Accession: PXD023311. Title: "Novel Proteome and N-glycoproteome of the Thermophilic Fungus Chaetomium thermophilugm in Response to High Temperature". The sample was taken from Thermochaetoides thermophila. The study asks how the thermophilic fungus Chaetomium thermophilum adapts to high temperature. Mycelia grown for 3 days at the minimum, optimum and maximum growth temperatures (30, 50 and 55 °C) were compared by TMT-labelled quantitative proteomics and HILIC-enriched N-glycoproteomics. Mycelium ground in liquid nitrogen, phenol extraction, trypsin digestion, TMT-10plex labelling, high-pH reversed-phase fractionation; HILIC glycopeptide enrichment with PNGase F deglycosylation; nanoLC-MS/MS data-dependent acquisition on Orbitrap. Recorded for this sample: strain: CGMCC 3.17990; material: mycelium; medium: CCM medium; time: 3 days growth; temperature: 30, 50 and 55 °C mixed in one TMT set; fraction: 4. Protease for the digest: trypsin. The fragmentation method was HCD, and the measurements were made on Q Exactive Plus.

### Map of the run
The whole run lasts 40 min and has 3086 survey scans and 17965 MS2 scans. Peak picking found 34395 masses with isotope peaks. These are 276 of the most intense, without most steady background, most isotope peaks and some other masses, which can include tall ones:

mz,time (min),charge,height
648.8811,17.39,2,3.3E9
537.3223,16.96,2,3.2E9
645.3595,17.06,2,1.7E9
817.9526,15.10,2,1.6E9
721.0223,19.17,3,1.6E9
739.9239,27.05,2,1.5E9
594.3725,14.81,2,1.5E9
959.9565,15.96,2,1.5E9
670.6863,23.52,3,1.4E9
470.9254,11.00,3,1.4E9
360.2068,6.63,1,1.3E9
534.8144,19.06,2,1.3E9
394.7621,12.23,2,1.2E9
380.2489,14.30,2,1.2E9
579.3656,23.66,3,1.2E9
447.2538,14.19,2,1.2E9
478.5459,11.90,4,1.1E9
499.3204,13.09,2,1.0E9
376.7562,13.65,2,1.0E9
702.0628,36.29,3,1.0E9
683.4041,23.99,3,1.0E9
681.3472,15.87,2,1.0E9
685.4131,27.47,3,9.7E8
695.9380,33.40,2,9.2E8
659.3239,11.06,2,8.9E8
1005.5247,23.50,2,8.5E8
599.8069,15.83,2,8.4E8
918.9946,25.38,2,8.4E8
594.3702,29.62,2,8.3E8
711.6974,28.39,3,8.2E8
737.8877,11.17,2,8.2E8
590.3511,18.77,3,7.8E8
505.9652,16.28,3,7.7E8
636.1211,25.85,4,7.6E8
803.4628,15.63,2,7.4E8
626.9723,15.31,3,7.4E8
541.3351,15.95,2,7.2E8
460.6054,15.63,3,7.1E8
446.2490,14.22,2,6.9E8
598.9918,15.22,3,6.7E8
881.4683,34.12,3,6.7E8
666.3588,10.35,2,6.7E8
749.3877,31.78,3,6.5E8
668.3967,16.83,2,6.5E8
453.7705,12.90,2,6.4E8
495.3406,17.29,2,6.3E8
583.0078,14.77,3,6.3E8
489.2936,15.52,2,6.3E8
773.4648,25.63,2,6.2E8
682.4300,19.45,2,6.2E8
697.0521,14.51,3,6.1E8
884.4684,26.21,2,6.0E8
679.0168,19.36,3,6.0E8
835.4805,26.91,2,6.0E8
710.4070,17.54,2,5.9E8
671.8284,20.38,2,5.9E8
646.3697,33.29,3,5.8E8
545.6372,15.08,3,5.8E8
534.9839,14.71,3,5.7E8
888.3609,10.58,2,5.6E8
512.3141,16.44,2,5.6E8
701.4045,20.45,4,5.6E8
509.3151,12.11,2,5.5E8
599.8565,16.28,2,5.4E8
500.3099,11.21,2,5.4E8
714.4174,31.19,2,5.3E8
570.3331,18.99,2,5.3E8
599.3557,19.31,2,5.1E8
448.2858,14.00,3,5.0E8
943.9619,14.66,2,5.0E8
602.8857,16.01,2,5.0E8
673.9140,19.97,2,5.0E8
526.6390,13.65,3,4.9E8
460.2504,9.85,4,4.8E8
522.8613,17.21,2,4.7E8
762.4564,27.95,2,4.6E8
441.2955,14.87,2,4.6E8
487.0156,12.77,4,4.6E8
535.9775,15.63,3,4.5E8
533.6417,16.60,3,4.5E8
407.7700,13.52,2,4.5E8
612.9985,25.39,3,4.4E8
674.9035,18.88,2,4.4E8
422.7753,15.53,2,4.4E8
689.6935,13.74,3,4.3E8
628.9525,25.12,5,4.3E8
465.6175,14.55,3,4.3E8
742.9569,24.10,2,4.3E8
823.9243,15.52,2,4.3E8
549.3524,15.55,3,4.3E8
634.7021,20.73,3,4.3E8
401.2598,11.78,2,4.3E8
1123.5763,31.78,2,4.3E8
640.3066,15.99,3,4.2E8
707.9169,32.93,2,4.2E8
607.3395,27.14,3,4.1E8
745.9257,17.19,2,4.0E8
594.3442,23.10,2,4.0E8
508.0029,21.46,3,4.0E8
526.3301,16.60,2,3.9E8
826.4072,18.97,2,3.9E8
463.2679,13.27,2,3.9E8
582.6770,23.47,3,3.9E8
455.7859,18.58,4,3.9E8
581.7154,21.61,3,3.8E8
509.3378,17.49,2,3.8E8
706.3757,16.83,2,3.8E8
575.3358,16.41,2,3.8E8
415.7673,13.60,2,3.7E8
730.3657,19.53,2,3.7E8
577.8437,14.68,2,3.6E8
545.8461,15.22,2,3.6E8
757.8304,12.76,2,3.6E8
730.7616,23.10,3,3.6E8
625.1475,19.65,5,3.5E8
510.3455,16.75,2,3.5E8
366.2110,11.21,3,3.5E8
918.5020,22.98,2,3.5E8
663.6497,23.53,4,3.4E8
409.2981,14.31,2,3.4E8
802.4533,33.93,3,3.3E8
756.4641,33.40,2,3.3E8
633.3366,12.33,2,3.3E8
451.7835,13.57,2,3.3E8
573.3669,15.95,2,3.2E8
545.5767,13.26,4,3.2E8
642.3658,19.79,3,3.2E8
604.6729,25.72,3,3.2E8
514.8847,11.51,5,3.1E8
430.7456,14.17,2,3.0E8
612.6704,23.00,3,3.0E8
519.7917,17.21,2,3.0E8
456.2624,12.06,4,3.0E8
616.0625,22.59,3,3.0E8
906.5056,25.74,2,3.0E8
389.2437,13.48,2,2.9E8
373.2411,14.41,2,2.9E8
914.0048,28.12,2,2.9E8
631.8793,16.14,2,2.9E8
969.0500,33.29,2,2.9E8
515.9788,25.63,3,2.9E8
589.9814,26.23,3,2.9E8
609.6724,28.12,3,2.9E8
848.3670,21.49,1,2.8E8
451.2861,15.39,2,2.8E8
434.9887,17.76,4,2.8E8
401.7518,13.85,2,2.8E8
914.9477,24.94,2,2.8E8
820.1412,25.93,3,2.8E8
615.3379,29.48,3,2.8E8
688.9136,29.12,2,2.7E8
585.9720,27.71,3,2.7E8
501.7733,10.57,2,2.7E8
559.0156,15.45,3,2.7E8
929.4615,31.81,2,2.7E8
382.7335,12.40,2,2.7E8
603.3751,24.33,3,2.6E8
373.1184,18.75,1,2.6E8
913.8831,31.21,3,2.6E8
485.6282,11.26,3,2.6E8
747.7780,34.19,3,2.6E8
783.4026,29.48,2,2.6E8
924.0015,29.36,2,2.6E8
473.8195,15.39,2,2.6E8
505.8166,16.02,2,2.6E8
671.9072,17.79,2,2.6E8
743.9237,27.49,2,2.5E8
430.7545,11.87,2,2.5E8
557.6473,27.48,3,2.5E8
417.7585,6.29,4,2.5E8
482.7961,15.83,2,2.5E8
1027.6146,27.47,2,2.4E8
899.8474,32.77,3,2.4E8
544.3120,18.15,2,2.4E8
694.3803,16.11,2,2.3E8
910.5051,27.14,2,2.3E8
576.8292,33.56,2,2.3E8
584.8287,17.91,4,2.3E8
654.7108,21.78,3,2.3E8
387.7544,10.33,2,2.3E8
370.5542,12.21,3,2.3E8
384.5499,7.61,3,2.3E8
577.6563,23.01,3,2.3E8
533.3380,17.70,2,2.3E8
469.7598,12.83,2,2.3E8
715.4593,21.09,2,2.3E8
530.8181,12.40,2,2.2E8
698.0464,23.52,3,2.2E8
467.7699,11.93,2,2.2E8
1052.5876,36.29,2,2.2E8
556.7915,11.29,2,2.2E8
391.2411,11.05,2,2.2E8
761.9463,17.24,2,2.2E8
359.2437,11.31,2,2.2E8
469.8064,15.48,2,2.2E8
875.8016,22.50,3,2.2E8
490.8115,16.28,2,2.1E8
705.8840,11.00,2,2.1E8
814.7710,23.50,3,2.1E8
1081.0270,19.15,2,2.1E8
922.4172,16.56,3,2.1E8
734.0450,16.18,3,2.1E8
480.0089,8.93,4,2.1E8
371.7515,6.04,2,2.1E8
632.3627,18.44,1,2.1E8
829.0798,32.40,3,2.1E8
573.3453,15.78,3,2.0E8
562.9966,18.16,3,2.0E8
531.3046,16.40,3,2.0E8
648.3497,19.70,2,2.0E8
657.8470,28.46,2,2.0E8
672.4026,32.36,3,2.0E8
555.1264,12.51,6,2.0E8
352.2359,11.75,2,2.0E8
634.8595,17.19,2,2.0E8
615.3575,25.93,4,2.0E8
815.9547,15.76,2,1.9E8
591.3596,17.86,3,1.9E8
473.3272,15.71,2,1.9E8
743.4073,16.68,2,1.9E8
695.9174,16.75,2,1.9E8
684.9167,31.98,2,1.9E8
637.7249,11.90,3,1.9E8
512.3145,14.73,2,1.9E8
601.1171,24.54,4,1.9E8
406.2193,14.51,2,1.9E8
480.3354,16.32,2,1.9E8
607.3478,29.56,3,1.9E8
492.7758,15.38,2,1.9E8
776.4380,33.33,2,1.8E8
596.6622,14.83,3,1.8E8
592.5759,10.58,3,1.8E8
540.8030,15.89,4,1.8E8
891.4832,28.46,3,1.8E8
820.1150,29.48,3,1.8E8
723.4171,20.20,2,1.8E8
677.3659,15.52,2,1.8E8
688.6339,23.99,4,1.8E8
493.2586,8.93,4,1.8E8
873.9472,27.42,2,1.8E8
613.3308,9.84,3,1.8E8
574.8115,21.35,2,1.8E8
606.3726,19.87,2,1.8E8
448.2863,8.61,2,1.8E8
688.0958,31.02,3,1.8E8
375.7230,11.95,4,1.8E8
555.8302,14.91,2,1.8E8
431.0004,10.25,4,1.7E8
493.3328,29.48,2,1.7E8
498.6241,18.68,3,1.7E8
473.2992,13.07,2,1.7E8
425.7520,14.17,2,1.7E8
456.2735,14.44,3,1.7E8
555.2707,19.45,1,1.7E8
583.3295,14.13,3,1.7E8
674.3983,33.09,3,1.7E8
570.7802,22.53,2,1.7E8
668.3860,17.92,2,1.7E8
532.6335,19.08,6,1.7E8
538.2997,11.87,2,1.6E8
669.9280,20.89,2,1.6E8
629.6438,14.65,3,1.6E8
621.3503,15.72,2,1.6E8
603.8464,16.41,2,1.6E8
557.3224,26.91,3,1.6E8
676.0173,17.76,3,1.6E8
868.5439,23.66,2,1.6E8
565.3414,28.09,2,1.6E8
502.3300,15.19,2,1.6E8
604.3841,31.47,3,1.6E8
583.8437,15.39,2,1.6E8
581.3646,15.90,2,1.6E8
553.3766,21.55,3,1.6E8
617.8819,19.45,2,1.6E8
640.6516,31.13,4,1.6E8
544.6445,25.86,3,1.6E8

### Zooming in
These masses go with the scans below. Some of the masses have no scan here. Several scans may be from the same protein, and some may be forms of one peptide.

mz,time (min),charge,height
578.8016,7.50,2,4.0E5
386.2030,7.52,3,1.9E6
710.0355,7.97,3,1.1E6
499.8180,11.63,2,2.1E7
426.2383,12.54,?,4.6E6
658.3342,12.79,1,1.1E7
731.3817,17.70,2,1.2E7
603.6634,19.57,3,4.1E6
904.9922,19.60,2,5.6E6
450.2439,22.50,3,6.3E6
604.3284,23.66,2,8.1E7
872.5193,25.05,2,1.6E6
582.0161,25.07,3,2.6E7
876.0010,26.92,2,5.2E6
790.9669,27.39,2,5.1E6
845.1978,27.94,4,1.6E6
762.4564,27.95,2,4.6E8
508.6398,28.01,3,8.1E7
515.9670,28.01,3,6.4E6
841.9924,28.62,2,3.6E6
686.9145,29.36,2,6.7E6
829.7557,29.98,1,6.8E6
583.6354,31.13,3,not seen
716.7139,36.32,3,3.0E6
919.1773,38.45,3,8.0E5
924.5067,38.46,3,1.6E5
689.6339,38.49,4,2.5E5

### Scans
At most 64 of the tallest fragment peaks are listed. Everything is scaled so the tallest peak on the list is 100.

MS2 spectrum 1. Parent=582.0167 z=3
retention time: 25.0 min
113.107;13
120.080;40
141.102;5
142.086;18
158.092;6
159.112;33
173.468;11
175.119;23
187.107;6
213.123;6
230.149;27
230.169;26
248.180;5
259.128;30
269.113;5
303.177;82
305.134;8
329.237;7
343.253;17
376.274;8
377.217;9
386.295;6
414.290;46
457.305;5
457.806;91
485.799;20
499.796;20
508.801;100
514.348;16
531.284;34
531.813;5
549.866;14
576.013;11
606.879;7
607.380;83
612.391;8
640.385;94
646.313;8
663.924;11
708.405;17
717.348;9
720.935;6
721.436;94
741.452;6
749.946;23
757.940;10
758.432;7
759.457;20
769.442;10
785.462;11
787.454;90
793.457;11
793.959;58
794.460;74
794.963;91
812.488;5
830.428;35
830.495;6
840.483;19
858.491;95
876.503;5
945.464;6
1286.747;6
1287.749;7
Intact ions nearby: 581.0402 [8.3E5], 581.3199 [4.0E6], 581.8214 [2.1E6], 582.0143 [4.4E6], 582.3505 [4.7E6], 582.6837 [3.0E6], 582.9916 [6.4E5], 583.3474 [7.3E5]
Peak labels:
- y1-NH3, 158.092
- y1, 175.119
- whole tag, 230.169
- y3, 303.177
- b1, 329.237
- b4^2, 457.806
- b5^2, 514.348
- y5, 531.284
- b6^2, 549.866
- prec-H2O^3, 576.013
- b7^2, 607.380
- y6, 646.313
- b8^2, 663.924
- y11^2, 708.405
- y7, 717.348
- b9^2, 721.436
- b10^2, 749.946
- b11^2, 785.462
- y8, 830.428
- y9, 945.464
Candidates: {"(tmt)-VK(tmt)LDLADLDGAR": "secure, 99%"}

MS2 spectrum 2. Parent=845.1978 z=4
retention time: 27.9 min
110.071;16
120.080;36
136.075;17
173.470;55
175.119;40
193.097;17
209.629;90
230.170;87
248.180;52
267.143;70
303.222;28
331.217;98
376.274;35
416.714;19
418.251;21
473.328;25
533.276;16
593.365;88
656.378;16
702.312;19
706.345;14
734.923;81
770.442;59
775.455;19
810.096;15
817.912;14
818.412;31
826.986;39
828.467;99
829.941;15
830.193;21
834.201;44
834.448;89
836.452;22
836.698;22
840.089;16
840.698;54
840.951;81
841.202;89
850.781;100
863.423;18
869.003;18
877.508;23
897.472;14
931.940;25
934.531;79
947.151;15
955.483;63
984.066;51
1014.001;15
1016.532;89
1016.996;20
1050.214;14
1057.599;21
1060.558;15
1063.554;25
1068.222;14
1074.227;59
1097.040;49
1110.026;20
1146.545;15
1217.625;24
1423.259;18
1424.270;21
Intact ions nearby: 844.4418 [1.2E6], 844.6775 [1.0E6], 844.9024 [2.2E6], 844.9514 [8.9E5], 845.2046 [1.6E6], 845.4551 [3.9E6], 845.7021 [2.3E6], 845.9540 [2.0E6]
Peak labels:
- imm(F), 120.080
- y1, 175.119
- y3^2, 209.629
- whole tag, 230.170
- y4^2, 267.143
- a1, 303.222
- b1, 331.217
- y7^2, 416.714
- y3, 418.251
- y4, 533.276
- b7^2, 593.365
- y6-NH3, 702.312
- y12^2, 706.345
- b10^2, 734.923
- b11^2, 770.442
- b12^2, 826.986
- b6, 828.467
- prec-H2O^4, 840.698
- prec-NH3^4, 840.951
- prec-NH3^4 iso1, 841.202
- y21^3, 850.781
- y15^2, 863.423
- b13^2, 877.508
- b14^2, 934.531
- y17^2, 955.483
- b15^2, 984.066
- y26^3, 1016.532
- b16^2, 1057.599
- y20^2, 1097.040
- y10-NH3, 1146.545
- b23^2, 1423.259
Candidates: {"(tmt)-TPLATDK(tmt)PADAITNVFTTTELADDSRR": "probable, 85%"}

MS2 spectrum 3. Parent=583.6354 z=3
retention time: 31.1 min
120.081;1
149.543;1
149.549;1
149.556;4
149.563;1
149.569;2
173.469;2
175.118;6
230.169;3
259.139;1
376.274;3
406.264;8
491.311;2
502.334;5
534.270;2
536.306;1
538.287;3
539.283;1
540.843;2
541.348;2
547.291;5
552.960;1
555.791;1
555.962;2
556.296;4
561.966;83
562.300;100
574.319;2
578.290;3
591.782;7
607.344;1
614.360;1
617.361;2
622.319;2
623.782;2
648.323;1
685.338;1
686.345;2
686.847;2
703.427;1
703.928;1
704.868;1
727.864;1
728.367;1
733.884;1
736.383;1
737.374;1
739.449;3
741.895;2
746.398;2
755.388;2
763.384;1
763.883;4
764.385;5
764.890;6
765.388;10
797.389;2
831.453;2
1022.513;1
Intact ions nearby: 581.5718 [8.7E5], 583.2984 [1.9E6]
Peak labels: -
Candidates: unidentified

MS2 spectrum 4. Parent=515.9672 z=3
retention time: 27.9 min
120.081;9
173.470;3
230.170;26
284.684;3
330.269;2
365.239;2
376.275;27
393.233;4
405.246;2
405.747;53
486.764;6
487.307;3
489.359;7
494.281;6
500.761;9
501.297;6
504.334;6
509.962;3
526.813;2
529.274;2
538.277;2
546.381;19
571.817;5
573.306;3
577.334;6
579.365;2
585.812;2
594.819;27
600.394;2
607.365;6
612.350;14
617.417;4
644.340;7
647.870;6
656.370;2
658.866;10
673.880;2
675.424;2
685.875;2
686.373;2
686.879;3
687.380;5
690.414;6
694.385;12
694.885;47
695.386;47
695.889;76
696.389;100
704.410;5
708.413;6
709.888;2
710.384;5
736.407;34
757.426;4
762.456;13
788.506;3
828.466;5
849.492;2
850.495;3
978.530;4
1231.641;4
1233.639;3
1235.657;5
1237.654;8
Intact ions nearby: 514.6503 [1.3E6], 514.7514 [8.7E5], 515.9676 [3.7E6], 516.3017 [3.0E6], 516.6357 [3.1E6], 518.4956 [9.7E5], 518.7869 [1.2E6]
Peak labels:
- whole tag, 230.170
- a1, 365.239
- y1, 376.275
- b1, 393.233
- y5^2, 405.747
- y2, 489.359
- b2, 494.281
- prec-H2O^3, 509.962
- y7^2, 526.813
- y3, 546.381
- y8^2, 577.334
- a3, 579.365
- b3, 607.365
- a4, 708.413
- b4, 736.407
- b5, 849.492
Candidates: {"(tmt)-YTLELEGLK(tmt) plus a sodium ion in place of a proton (+21.982 Da), site not determined": "probable, 90%"}

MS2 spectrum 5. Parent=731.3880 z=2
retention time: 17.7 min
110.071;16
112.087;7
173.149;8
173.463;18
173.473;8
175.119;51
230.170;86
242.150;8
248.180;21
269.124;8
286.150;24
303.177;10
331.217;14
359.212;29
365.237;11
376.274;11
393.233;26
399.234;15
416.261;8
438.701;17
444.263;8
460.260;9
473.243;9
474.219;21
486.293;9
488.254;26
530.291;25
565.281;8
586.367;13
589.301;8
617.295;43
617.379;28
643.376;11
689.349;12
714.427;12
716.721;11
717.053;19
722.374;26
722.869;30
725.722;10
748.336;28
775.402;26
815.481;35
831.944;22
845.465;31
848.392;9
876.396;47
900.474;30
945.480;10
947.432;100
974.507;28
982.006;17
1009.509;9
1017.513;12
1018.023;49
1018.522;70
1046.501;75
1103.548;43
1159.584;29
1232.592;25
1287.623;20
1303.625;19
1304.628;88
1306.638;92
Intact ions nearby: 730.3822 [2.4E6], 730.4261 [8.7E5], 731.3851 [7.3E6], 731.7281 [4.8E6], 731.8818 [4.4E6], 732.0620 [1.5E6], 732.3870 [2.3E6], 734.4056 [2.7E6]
Peak labels:
- imm(R-NH3), 112.087
- y1, 175.119
- whole tag, 230.170
- internal IQ, 242.150
- y2-NH3, 286.150
- y2, 303.177
- a1, 331.217
- b1, 359.212
- y3-NH3, 399.234
- y3, 416.261
- a2, 460.260
- b2, 488.254
- y5, 586.367
- a3, 589.301
- b3, 617.295
- y6, 714.427
- prec-H2O^2, 722.374
- prec-NH3^2, 722.869
- b4, 748.336
- y7, 845.465
- b5, 876.396
- b6, 947.432
- y8, 974.507
- b7, 1046.501
- y9, 1103.548
- b8, 1159.584
Candidates: {"(tmt)-EEEMQAVIQR": "probable, 90%"}

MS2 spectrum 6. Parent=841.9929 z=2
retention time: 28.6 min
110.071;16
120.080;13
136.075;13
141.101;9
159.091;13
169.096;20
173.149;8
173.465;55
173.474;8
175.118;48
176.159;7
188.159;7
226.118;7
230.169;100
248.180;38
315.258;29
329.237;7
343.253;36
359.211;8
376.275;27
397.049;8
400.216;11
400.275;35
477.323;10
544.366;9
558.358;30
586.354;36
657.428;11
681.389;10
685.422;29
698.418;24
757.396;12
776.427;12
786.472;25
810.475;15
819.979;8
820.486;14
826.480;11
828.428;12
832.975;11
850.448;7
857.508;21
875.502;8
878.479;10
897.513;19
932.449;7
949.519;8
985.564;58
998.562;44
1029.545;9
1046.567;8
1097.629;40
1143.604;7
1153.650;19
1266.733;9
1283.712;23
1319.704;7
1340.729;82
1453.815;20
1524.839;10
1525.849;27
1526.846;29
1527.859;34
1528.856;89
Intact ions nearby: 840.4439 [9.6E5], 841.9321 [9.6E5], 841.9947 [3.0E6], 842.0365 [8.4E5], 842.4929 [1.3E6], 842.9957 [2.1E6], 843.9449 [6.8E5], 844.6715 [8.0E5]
Peak labels:
- internal PA-CO, 141.101
- imm(W), 159.091
- internal PA, 169.096
- y1, 175.118
- internal QP, 226.118
- whole tag, 230.169
- a1, 315.258
- b1, 343.253
- y3-NH3, 400.216
- b2, 400.275
- a3, 558.358
- b3, 586.354
- a4, 657.428
- y6-NH3, 681.389
- b4, 685.422
- y6, 698.418
- b5, 786.472
- y7, 826.480
- b6, 857.508
- y8, 897.513
- b7, 985.564
- y9, 998.562
- y10, 1097.629
- b9, 1153.650
- b10, 1266.733
- y11, 1283.712
- y12, 1340.729
Candidates: {"(tmt)-LGWVTAQPAIIER": "secure, 99%"}

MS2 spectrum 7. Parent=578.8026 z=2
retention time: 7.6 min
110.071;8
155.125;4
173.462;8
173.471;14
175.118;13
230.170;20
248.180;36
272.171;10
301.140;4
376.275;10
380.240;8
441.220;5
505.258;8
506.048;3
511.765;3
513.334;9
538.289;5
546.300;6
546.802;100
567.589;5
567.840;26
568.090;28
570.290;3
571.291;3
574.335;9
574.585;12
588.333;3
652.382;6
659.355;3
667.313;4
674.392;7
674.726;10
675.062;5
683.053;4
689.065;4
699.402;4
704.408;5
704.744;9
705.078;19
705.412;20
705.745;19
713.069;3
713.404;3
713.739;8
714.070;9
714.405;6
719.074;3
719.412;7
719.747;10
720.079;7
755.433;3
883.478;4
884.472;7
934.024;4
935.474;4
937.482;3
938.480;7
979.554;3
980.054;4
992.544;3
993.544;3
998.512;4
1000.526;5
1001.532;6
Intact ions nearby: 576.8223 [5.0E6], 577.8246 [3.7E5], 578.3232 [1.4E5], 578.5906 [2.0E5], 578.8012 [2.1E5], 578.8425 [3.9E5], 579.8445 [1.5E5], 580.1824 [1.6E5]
Peak labels:
- imm(H), 110.071
- y1, 175.118
- whole tag, 230.170
- y3, 441.220
- prec-CH4SO^2, 546.802
- prec-NH3^2, 570.290
- b4-CH4SO, 652.382
- y5, 667.313
Candidates: {"(tmt)-M(ox)LPEHER": "probable, 90%"}

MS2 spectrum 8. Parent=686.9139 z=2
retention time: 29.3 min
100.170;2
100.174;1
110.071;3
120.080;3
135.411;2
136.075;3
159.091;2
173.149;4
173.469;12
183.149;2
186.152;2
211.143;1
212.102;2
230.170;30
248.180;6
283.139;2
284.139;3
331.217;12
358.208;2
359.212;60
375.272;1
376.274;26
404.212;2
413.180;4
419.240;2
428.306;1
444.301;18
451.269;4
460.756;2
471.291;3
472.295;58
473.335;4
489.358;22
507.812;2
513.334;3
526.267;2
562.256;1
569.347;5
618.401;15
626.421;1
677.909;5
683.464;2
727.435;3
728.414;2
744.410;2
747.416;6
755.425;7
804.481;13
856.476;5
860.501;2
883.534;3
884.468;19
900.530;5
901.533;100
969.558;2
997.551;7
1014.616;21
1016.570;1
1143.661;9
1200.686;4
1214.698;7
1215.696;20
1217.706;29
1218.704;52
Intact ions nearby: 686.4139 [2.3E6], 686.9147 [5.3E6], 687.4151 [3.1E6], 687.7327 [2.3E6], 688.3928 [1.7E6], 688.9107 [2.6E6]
Peak labels:
- imm(W), 159.091
- internal LP-CO, 183.149
- internal LP, 211.143
- whole tag, 230.170
- internal PW, 284.139
- a1, 331.217
- b1, 359.212
- y1, 376.274
- internal PWE, 413.180
- a2, 444.301
- y5^2, 451.269
- b2, 472.295
- y2, 489.358
- y6^2, 507.812
- internal LPWE, 526.267
- b3, 569.347
- y3, 618.401
- prec-H2O^2, 677.909
- a4, 727.435
- b4, 755.425
- y4, 804.481
- a5, 856.476
- b5, 884.468
- y5, 901.533
- a6, 969.558
- b6, 997.551
- y6, 1014.616
Candidates: {"(tmt)-ELPWELK(tmt)": "secure, 99%"}

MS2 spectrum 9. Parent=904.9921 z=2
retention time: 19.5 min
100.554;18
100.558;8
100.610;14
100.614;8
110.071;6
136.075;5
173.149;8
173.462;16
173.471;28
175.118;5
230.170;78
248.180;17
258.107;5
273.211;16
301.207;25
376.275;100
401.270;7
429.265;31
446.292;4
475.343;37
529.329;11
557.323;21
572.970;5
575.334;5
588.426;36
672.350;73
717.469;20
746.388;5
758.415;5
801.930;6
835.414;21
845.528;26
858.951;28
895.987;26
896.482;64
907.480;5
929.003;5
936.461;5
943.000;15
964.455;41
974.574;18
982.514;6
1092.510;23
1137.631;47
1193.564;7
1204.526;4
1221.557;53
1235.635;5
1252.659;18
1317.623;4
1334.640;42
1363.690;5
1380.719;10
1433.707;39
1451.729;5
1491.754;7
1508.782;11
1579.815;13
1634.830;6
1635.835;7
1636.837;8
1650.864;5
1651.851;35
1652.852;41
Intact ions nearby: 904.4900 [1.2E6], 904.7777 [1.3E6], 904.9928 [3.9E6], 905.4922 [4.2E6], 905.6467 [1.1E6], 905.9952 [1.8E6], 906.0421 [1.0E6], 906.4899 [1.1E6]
Peak labels:
- imm(Y), 136.075
- whole tag, 230.170
- internal EQ, 258.107
- a1, 273.211
- b1, 301.207
- y1, 376.275
- a2, 401.270
- b2, 429.265
- y2, 475.343
- a3, 529.329
- b3, 557.323
- y3, 588.426
- b4, 672.350
- y4, 717.469
- b5, 835.414
- y5, 845.528
- prec-H2O^2, 895.987
- prec-NH3^2, 896.482
- a6, 936.461
- b6, 964.455
- y6, 974.574
- b7, 1092.510
- y7, 1137.631
- a8, 1193.564
- b8-NH3, 1204.526
- b8, 1221.557
- y8-NH3, 1235.635
- y8, 1252.659
- b9-NH3, 1317.623
- b9, 1334.640
- y9-NH3, 1363.690
- y9, 1380.719
- b10, 1433.707
- y10-NH3, 1491.754
- y10, 1508.782
Candidates: {"(tmt)-AQQDYEQELVK(tmt)": "secure, 99%"}

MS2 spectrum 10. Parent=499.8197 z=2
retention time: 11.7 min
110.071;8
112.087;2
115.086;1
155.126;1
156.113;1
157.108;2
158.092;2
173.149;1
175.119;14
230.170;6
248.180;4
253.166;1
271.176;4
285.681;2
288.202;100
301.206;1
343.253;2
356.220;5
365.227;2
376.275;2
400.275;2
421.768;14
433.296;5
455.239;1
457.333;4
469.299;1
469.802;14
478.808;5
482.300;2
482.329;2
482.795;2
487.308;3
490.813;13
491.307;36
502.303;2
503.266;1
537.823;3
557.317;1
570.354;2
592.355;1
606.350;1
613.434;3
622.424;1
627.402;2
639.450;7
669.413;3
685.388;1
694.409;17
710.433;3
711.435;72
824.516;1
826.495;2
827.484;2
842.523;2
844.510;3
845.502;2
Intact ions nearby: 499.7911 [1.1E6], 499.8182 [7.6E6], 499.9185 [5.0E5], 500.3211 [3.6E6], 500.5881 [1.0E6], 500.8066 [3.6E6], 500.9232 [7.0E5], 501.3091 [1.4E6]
Peak labels: -
Candidates: unknown

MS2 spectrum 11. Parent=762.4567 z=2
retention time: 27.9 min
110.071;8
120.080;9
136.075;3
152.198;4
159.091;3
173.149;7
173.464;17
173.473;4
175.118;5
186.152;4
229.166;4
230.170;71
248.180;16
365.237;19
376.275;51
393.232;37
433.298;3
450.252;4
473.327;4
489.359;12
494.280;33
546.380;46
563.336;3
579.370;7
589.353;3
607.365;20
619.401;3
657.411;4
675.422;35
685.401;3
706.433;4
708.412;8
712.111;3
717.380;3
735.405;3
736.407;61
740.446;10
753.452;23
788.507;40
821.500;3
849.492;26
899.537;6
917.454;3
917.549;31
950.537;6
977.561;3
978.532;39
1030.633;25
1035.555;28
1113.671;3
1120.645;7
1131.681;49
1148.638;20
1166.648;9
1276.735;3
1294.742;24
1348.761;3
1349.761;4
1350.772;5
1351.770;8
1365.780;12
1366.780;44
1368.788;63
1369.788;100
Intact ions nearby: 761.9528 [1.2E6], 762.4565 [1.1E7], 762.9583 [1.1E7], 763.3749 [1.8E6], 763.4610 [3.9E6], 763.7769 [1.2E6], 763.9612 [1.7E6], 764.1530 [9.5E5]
Relative to scan 4, this peptide measures about 21.98 Da lighter. Recurring here: scan 4's b1, b2, b3, b4, b5, y1, y2 and y3.
Peak labels:
- imm(Y), 136.075
- whole tag, 230.170
- a1, 365.237
- y1, 376.275
- b1, 393.232
- y2, 489.359
- b2, 494.280
- y3, 546.380
- a3, 579.370
- b3-H2O, 589.353
- b3, 607.365
- y4-H2O, 657.411
- y4, 675.422
- a4, 708.412
- b4, 736.407
- prec-H2O^2, 753.452
- y5, 788.507
- a5, 821.500
- b5, 849.492
- y6-H2O, 899.537
- y6, 917.549
- a6, 950.537
- b6, 978.532
- y7, 1030.633
- b7, 1035.555
- y8-H2O, 1113.671
- a8, 1120.645
- y8, 1131.681
- b8, 1148.638
Candidates: {"(tmt)-YTLELEGLK(tmt)": "secure, 99%"}

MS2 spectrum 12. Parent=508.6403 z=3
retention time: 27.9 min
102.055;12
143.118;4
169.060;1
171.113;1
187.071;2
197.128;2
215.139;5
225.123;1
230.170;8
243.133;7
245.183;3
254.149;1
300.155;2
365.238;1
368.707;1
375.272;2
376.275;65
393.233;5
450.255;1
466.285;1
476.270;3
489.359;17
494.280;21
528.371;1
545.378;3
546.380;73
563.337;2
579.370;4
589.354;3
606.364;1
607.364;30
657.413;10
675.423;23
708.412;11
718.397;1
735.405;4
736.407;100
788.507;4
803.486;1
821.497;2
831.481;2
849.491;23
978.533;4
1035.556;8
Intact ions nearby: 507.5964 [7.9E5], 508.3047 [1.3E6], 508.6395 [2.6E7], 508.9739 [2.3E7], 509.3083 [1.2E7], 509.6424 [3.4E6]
Same neutral mass as scan 11, in a different charge state and at about the same time. The peaks in common include that scan's b5, b6, b7, y1, y2, y3, y4 and y5.
Peak labels:
- imm(E), 102.055
- internal GL-CO, 143.118
- internal EG-H2O, 169.060
- internal GL, 171.113
- internal EG, 187.071
- internal TL-H2O, 197.128
- internal TL, 215.139
- internal LE-H2O, 225.123
- whole tag, 230.170
- internal LE, 243.133
- y2^2, 245.183
- internal LEG, 300.155
- a1, 365.238
- y1, 376.275
- b1, 393.233
- a2, 466.285
- b2-H2O, 476.270
- y2, 489.359
- b2, 494.280
- y3-H2O, 528.371
- y3, 546.380
- a3, 579.370
- b3-H2O, 589.354
- b3, 607.364
- y4-H2O, 657.413
- y4, 675.423
- a4, 708.412
- b4-H2O, 718.397
- b4, 736.407
- y5, 788.507
- a5, 821.497
- b5-H2O, 831.481
- b5, 849.491
- b6, 978.533
- b7, 1035.556
Candidates: {"(tmt)-YTLELEGLK(tmt)": "secure, 99%"}

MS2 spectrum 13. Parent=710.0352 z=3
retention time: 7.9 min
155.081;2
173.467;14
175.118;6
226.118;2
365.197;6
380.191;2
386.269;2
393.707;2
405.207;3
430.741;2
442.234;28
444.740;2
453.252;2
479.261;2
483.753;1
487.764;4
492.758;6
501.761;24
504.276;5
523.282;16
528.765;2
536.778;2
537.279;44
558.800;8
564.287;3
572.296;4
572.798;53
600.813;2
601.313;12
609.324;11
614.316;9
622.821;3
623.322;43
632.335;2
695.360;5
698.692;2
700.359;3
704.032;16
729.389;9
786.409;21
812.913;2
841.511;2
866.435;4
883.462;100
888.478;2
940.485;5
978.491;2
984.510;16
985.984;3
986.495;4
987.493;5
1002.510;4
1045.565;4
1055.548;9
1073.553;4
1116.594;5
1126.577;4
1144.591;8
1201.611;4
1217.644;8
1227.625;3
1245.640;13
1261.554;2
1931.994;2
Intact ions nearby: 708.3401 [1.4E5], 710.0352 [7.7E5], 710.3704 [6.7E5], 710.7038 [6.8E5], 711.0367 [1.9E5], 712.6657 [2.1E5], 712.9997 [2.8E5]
Peak labels:
- internal PG, 155.081
- y1, 175.118
- internal PQ, 226.118
- y6^2, 365.197
- internal PGPQ, 380.191
- b1, 386.269
- y7^2, 393.707
- y3, 405.207
- y8^2, 442.234
- b7^2, 444.740
- internal PGPQV, 479.261
- y9-H2O^2, 483.753
- y9^2, 492.758
- b8^2, 501.761
- y4, 504.276
- b9-NH3^2, 528.765
- b9^2, 537.279
- b10-NH3^2, 564.287
- b10^2, 572.798
- b11^2, 623.322
- y5, 632.335
- b13^2, 700.359
- prec-H2O^3, 704.032
- y6, 729.389
- y7, 786.409
- b15^2, 812.913
- y8-NH3, 866.435
- y8, 883.462
- b7, 888.478
- y9, 984.510
- b8, 1002.510
- y10, 1055.548
- b9, 1073.553
- a10, 1116.594
- y11, 1126.577
- b10, 1144.591
- a11, 1217.644
- b11-H2O, 1227.625
- b11, 1245.640
Candidates: {"(tmt)-RPGSSSSNAATPGPQVTER": "secure, 99%"}

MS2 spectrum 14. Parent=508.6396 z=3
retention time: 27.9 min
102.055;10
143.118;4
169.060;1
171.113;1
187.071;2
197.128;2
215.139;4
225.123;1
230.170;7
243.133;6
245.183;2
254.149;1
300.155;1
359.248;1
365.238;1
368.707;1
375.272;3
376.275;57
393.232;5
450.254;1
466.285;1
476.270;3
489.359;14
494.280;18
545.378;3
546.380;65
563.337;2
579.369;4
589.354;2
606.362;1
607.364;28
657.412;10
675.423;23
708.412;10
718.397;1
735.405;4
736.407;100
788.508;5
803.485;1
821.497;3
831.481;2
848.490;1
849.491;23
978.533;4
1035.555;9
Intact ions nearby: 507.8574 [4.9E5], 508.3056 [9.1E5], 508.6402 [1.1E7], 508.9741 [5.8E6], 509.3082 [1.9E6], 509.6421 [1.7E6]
Same neutral mass as scan 11, in a different charge state and at about the same time. Recurring here: scan 11's b5, b6, b7, y1, y2, y3, y4 and y5.
Peak labels:
- imm(E), 102.055
- internal GL-CO, 143.118
- internal EG-H2O, 169.060
- internal GL, 171.113
- internal EG, 187.071
- internal TL-H2O, 197.128
- internal TL, 215.139
- internal LE-H2O, 225.123
- whole tag, 230.170
- internal LE, 243.133
- y2^2, 245.183
- internal LEG, 300.155
- y1-NH3, 359.248
- a1, 365.238
- y1, 376.275
- b1, 393.232
- a2, 466.285
- b2-H2O, 476.270
- y2, 489.359
- b2, 494.280
- y3, 546.380
- a3, 579.369
- b3-H2O, 589.354
- b3, 607.364
- y4-H2O, 657.412
- y4, 675.423
- a4, 708.412
- b4-H2O, 718.397
- b4, 736.407
- y5, 788.508
- a5, 821.497
- b5-H2O, 831.481
- b5, 849.491
- b6, 978.533
- b7, 1035.555
Candidates: {"(tmt)-YTLELEGLK(tmt)": "secure, 99%"}

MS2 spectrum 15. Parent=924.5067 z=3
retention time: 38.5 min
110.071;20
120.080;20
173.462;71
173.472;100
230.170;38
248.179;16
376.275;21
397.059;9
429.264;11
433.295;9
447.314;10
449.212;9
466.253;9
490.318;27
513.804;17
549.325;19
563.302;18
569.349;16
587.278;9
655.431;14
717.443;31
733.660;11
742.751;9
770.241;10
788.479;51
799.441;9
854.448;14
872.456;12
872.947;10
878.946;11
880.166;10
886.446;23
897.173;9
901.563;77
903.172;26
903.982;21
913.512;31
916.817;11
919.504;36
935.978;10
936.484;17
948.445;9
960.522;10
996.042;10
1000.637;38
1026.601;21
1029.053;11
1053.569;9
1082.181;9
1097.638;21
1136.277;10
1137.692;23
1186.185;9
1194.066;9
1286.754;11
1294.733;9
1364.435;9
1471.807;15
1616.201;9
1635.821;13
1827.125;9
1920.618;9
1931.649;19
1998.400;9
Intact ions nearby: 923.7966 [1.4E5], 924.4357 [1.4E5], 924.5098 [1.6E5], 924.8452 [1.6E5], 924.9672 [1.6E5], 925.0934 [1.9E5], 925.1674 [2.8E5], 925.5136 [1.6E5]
Peak labels:
- imm(H), 110.071
- imm(F), 120.080
- whole tag, 230.170
- y1, 376.275
- b2, 429.264
- y2, 490.318
- y8^2, 569.349
- b4, 655.431
- y4, 717.443
- y5, 788.479
- b13^2, 886.446
- y6, 901.563
- prec-CH4SO^3, 903.172
- b6, 913.512
- b14^2, 935.978
- b14^2 iso1, 936.484
- y7, 1000.637
- b7, 1026.601
- b8, 1097.638
- y8, 1137.692
Candidates: {"(tmt)-QALIEEIAM(ox)NFEHVLANINK(tmt)": "secure, 99%"}

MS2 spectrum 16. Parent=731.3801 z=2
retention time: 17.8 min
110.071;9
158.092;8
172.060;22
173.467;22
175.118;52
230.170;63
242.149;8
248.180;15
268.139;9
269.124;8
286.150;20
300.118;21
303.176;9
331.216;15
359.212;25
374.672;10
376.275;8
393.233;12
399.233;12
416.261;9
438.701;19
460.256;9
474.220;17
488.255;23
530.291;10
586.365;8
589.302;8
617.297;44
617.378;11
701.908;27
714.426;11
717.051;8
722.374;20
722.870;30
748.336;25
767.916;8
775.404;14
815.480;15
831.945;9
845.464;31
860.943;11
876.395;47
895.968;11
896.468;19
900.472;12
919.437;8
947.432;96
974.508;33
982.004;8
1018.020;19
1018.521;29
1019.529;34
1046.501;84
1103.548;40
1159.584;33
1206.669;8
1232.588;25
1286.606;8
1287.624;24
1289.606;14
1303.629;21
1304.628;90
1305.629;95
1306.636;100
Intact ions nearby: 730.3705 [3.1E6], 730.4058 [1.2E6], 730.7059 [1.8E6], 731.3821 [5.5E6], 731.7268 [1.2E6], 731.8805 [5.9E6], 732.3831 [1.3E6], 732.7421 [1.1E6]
The same precursor as scan 5 and at about the same time. Recurring here: scan 5's y1, y2, y3, y5, y6, y7, y8 and y9.
Peak labels:
- y1-NH3, 158.092
- y1, 175.118
- whole tag, 230.170
- internal IQ, 242.149
- y2-NH3, 286.150
- y2, 303.176
- a1, 331.216
- b1, 359.212
- y3-NH3, 399.233
- y3, 416.261
- a2, 460.256
- b2, 488.255
- y5, 586.365
- a3, 589.302
- b3, 617.297
- y6, 714.426
- prec-H2O^2, 722.374
- prec-NH3^2, 722.870
- b4, 748.336
- y7, 845.464
- b5, 876.395
- a6, 919.437
- b6, 947.432
- y8, 974.508
- b7, 1046.501
- y9, 1103.548
- b8, 1159.584
Candidates: {"(tmt)-EEEMQAVIQR": "secure, 99%"}

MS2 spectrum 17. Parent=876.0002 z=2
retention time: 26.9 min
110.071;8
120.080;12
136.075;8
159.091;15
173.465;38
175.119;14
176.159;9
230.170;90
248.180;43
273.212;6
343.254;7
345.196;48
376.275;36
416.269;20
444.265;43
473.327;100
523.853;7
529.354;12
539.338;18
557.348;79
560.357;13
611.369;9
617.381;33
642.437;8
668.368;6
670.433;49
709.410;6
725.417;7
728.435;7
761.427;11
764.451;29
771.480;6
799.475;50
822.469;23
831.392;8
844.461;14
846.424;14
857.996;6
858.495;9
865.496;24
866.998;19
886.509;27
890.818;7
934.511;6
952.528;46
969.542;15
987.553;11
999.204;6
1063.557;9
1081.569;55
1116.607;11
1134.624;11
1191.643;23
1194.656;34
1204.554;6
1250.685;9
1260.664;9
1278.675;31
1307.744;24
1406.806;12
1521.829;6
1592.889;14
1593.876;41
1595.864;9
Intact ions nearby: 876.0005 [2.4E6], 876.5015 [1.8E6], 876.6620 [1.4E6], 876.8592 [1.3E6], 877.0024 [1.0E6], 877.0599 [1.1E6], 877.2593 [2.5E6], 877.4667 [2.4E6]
Peak labels: -
Candidates: unassigned

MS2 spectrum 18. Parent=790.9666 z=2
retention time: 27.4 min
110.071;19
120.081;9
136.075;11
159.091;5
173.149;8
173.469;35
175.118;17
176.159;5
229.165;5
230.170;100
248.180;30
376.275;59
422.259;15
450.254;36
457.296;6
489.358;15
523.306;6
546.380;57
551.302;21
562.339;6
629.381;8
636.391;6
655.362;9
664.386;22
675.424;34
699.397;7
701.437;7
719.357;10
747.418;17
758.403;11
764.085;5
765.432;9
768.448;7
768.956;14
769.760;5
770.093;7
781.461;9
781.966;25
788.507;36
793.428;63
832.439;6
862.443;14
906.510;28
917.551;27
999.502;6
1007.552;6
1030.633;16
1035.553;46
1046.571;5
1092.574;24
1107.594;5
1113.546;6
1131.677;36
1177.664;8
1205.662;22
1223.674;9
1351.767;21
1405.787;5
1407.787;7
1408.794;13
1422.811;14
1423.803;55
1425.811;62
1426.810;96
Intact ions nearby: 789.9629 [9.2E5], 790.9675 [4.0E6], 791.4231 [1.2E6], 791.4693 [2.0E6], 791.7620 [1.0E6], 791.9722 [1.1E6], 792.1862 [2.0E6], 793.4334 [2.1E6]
Peak labels: -
Candidates: unknown

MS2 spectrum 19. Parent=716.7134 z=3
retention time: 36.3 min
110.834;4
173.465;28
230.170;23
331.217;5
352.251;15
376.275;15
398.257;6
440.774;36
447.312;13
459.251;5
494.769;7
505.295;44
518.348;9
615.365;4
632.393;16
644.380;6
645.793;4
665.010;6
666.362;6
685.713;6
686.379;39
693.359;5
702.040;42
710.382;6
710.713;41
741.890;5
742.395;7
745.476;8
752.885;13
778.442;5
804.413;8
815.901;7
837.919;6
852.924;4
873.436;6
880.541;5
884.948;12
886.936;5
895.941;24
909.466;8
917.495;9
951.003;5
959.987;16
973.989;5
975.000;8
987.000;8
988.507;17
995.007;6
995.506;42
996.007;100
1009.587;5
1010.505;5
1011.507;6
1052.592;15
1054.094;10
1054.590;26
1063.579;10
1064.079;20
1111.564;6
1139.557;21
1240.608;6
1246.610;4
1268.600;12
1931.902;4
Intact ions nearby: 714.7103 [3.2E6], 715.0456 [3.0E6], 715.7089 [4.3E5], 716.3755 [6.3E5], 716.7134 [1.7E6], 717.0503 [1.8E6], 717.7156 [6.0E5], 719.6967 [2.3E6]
Peak labels: -
Candidates: no peptide assigned

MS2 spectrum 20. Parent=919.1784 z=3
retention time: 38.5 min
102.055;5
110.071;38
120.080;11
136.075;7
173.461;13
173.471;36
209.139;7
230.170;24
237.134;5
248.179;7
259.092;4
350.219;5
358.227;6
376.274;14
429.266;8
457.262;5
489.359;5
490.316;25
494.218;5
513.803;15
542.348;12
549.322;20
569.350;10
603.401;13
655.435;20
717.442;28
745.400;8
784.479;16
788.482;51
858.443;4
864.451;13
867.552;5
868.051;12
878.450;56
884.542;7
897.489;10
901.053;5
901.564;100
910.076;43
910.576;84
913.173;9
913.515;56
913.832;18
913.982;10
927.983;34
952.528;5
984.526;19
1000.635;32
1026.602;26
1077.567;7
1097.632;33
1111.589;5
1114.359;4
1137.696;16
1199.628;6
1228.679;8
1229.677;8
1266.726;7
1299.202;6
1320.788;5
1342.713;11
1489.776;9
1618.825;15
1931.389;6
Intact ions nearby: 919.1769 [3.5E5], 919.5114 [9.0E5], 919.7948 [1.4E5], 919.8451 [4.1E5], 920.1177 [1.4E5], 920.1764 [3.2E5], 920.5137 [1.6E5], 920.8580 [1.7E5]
Relative to scan 15, the neutral mass is about 15.98 Da lighter. The peaks in common include that scan's y1, y2, y4, y5, y6, y7, y8 and y8^2. Shifted by that mass, divided by the ion's charge: scan 15's b13^2 to 878.450, b14^2 to 927.983.
Peak labels:
- imm(E), 102.055
- imm(H), 110.071
- imm(F), 120.080
- internal HV-CO, 209.139
- whole tag, 230.170
- internal HV, 237.134
- internal EE, 259.092
- internal HVL, 350.219
- b1, 358.227
- y1, 376.274
- b2, 429.266
- y2, 490.316
- b3, 542.348
- y8^2, 569.350
- y3, 603.401
- b4, 655.435
- y4, 717.442
- b5, 784.479
- y5, 788.482
- b13^2, 878.450
- y6-NH3, 884.542
- y6, 901.564
- prec-H2O^3, 913.173
- b6, 913.515
- b14^2, 927.983
- b15^2, 984.526
- y7, 1000.635
- b7, 1026.602
- b8, 1097.632
- y8, 1137.696
- b9, 1228.679
- b9 iso1, 1229.677
- y9, 1266.726
- b10, 1342.713
- b11, 1489.776
- b12, 1618.825
Candidates: {"(tmt)-QALIEEIAMNFEHVLANINK(tmt)": "secure, 99%"}

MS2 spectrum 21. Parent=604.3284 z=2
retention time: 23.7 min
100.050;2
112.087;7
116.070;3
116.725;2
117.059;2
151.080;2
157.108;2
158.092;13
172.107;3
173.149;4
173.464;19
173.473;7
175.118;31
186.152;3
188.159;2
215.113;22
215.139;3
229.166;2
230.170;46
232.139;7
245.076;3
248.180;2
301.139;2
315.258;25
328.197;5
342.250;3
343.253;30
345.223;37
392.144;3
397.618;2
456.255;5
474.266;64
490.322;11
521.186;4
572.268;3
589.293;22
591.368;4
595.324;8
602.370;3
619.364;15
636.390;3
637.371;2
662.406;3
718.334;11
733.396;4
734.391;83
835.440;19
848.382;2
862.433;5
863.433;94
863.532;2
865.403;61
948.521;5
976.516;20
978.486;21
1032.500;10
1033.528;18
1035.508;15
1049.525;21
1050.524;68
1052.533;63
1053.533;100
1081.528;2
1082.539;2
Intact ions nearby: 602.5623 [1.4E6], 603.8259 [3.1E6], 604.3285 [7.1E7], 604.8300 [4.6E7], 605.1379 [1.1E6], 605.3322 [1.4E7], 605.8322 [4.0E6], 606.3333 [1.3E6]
Peak labels:
- imm(R-NH3), 112.087
- y1-H2O, 157.108
- y1-NH3, 158.092
- y1, 175.118
- y2-NH3, 215.113
- whole tag, 230.170
- y2, 232.139
- internal ED, 245.076
- a1, 315.258
- y3-NH3, 328.197
- b1, 343.253
- y3, 345.223
- internal FED, 392.144
- y4-H2O, 456.255
- y4, 474.266
- b2, 490.322
- internal FEDE, 521.186
- y5-NH3, 572.268
- y5, 589.293
- a3, 591.368
- prec-H2O^2, 595.324
- b3, 619.364
- y6, 718.334
- b4, 734.391
- a5, 835.440
- y7-NH3, 848.382
- b5, 863.433
- y7, 865.403
- a6, 948.521
- b6, 976.516
Candidates: {"(tmt)-IFEDEIGR": "secure, 99%"}

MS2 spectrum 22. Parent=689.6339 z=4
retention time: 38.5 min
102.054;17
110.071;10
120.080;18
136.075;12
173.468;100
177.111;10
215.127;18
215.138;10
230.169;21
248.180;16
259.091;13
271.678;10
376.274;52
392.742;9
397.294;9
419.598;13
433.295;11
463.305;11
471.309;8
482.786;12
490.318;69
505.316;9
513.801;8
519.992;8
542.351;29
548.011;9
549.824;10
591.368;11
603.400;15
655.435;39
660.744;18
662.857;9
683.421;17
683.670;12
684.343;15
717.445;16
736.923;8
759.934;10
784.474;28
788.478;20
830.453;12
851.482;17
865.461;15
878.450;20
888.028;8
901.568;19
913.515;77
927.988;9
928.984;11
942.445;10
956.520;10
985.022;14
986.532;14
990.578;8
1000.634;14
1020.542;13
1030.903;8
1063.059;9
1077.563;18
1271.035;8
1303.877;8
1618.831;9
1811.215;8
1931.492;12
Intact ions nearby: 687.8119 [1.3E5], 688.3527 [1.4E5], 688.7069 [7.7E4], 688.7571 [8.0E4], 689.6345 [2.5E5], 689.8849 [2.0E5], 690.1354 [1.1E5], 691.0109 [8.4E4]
The same neutral mass as scan 20, at another charge and at about the same time. Recurring here: that scan's b14^2, y1, y2, y3, y4, y5, y6 and y7.
Peak labels:
- imm(E), 102.054
- imm(H), 110.071
- imm(F), 120.080
- whole tag, 230.169
- internal EE, 259.091
- y1, 376.274
- y2, 490.318
- b3, 542.351
- y3, 603.400
- b4, 655.435
- y4, 717.445
- b5, 784.474
- y5, 788.478
- y13^2, 865.461
- b13^2, 878.450
- y6, 901.568
- b6, 913.515
- b14^2, 927.988
- y15^2, 986.532
- y7, 1000.634
- b12, 1618.831
Candidates: {"(tmt)-QALIEEIAMNFEHVLANINK(tmt)": "secure, 99%"}

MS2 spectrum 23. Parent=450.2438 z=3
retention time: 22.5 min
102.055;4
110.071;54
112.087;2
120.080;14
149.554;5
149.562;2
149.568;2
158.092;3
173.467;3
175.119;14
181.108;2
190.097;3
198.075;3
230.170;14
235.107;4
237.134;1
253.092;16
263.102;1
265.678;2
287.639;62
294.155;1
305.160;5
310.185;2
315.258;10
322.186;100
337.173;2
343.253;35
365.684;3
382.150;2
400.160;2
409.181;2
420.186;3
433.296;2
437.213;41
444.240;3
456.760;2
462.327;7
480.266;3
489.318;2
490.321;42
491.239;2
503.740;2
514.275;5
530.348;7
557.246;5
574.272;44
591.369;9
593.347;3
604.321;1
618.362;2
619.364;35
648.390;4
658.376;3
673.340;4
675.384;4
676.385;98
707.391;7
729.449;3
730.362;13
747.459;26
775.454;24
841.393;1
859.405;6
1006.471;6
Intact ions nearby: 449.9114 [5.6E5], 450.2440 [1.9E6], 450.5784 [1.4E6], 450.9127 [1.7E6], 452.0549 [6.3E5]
Peak labels:
- imm(E), 102.055
- imm(H), 110.071
- imm(R-NH3), 112.087
- imm(F), 120.080
- y1-NH3, 158.092
- y1, 175.119
- whole tag, 230.170
- internal DF-CO, 235.107
- internal VH, 237.134
- internal HD, 253.092
- internal DF, 263.102
- y4^2, 287.639
- internal GVH, 294.155
- y2-NH3, 305.160
- a1, 315.258
- y2, 322.186
- y5^2, 337.173
- b1, 343.253
- y6^2, 365.684
- internal HDF, 400.160
- internal GVHD, 409.181
- y3-NH3, 420.186
- y3, 437.213
- prec-H2O^3, 444.240
- b6^2, 456.760
- a2, 462.327
- b2, 490.321
- y8^2, 503.740
- b7^2, 514.275
- y4-NH3, 557.246
- y4, 574.272
- a3, 591.369
- b3, 619.364
- a4, 648.390
- b4-H2O, 658.376
- y5, 673.340
- b4, 676.385
- y6, 730.362
- a5, 747.459
- b5, 775.454
- y7-H2O, 841.393
- y7, 859.405
- y8, 1006.471
Candidates: {"(tmt)-LFEGVHDFR": "secure, 99%"}

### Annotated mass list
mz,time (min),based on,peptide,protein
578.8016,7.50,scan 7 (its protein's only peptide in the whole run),(tmt)-M(ox)LPEHER,Uncharacterized protein (G0RYR7) (rests on one peptide)
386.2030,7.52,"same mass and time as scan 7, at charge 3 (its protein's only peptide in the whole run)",(tmt)-M(ox)LPEHER,Uncharacterized protein (G0RYR7) (rests on one peptide)
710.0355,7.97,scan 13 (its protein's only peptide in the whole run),(tmt)-RPGSSSSNAATPGPQVTER,Uncharacterized protein (G0S2G0) (rests on one peptide)
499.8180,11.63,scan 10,unlabelled,-
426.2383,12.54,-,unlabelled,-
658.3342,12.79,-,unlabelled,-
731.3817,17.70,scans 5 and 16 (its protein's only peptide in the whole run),(tmt)-EEEMQAVIQR,Uncharacterized protein (G0SEH9) (rests on one peptide)
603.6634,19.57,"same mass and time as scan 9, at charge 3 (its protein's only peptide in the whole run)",(tmt)-AQQDYEQELVK(tmt),MLP1 (rests on one peptide)
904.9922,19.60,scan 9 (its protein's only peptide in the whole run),(tmt)-AQQDYEQELVK(tmt),MLP1 (rests on one peptide)
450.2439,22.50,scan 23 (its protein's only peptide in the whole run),(tmt)-LFEGVHDFR,Pseudouridylate synthase-like protein (G0RXY9) (rests on one peptide)
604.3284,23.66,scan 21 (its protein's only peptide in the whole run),(tmt)-IFEDEIGR,TIF34 (rests on one peptide)
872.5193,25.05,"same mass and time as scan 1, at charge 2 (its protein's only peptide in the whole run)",(tmt)-VK(tmt)LDLADLDGAR,26S proteasome regulatory subunit rpn9-like protein (G0SB34) (rests on one peptide)
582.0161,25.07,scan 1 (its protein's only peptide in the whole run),(tmt)-VK(tmt)LDLADLDGAR,26S proteasome regulatory subunit rpn9-like protein (G0SB34) (rests on one peptide)
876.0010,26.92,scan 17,unlabelled,-
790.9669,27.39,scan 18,unlabelled,-
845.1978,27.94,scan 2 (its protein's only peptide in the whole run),(tmt)-TPLATDK(tmt)PADAITNVFTTTELADDSRR,NUP159 (rests on one peptide)
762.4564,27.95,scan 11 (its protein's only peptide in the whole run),(tmt)-YTLELEGLK(tmt),60S ribosomal protein L27 (G0RZE9) (rests on one peptide)
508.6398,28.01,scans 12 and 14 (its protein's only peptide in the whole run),(tmt)-YTLELEGLK(tmt),60S ribosomal protein L27 (G0RZE9) (rests on one peptide)
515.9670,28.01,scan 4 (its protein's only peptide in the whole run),"(tmt)-YTLELEGLK(tmt) and a sodium ion in place of a proton (+21.982 Da), position not fixed by the fragments",60S ribosomal protein L27 (G0RZE9) (rests on one peptide)
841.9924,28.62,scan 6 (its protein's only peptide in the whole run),(tmt)-LGWVTAQPAIIER,Aromatic amino acid aminotransferase-like protein (G0SE20) (rests on one peptide)
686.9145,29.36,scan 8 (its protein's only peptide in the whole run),(tmt)-ELPWELK(tmt),Putative molybdenum ion binding protein (G0S5H8) (rests on one peptide)
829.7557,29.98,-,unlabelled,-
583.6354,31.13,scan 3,unlabelled,-
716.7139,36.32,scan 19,unlabelled,-
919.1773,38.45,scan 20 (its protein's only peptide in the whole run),(tmt)-QALIEEIAMNFEHVLANINK(tmt),DAD1 (rests on one peptide)
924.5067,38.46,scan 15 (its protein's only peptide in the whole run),(tmt)-QALIEEIAM(ox)NFEHVLANINK(tmt),DAD1 (rests on one peptide)
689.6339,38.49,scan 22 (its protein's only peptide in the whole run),(tmt)-QALIEEIAMNFEHVLANINK(tmt),DAD1 (rests on one peptide)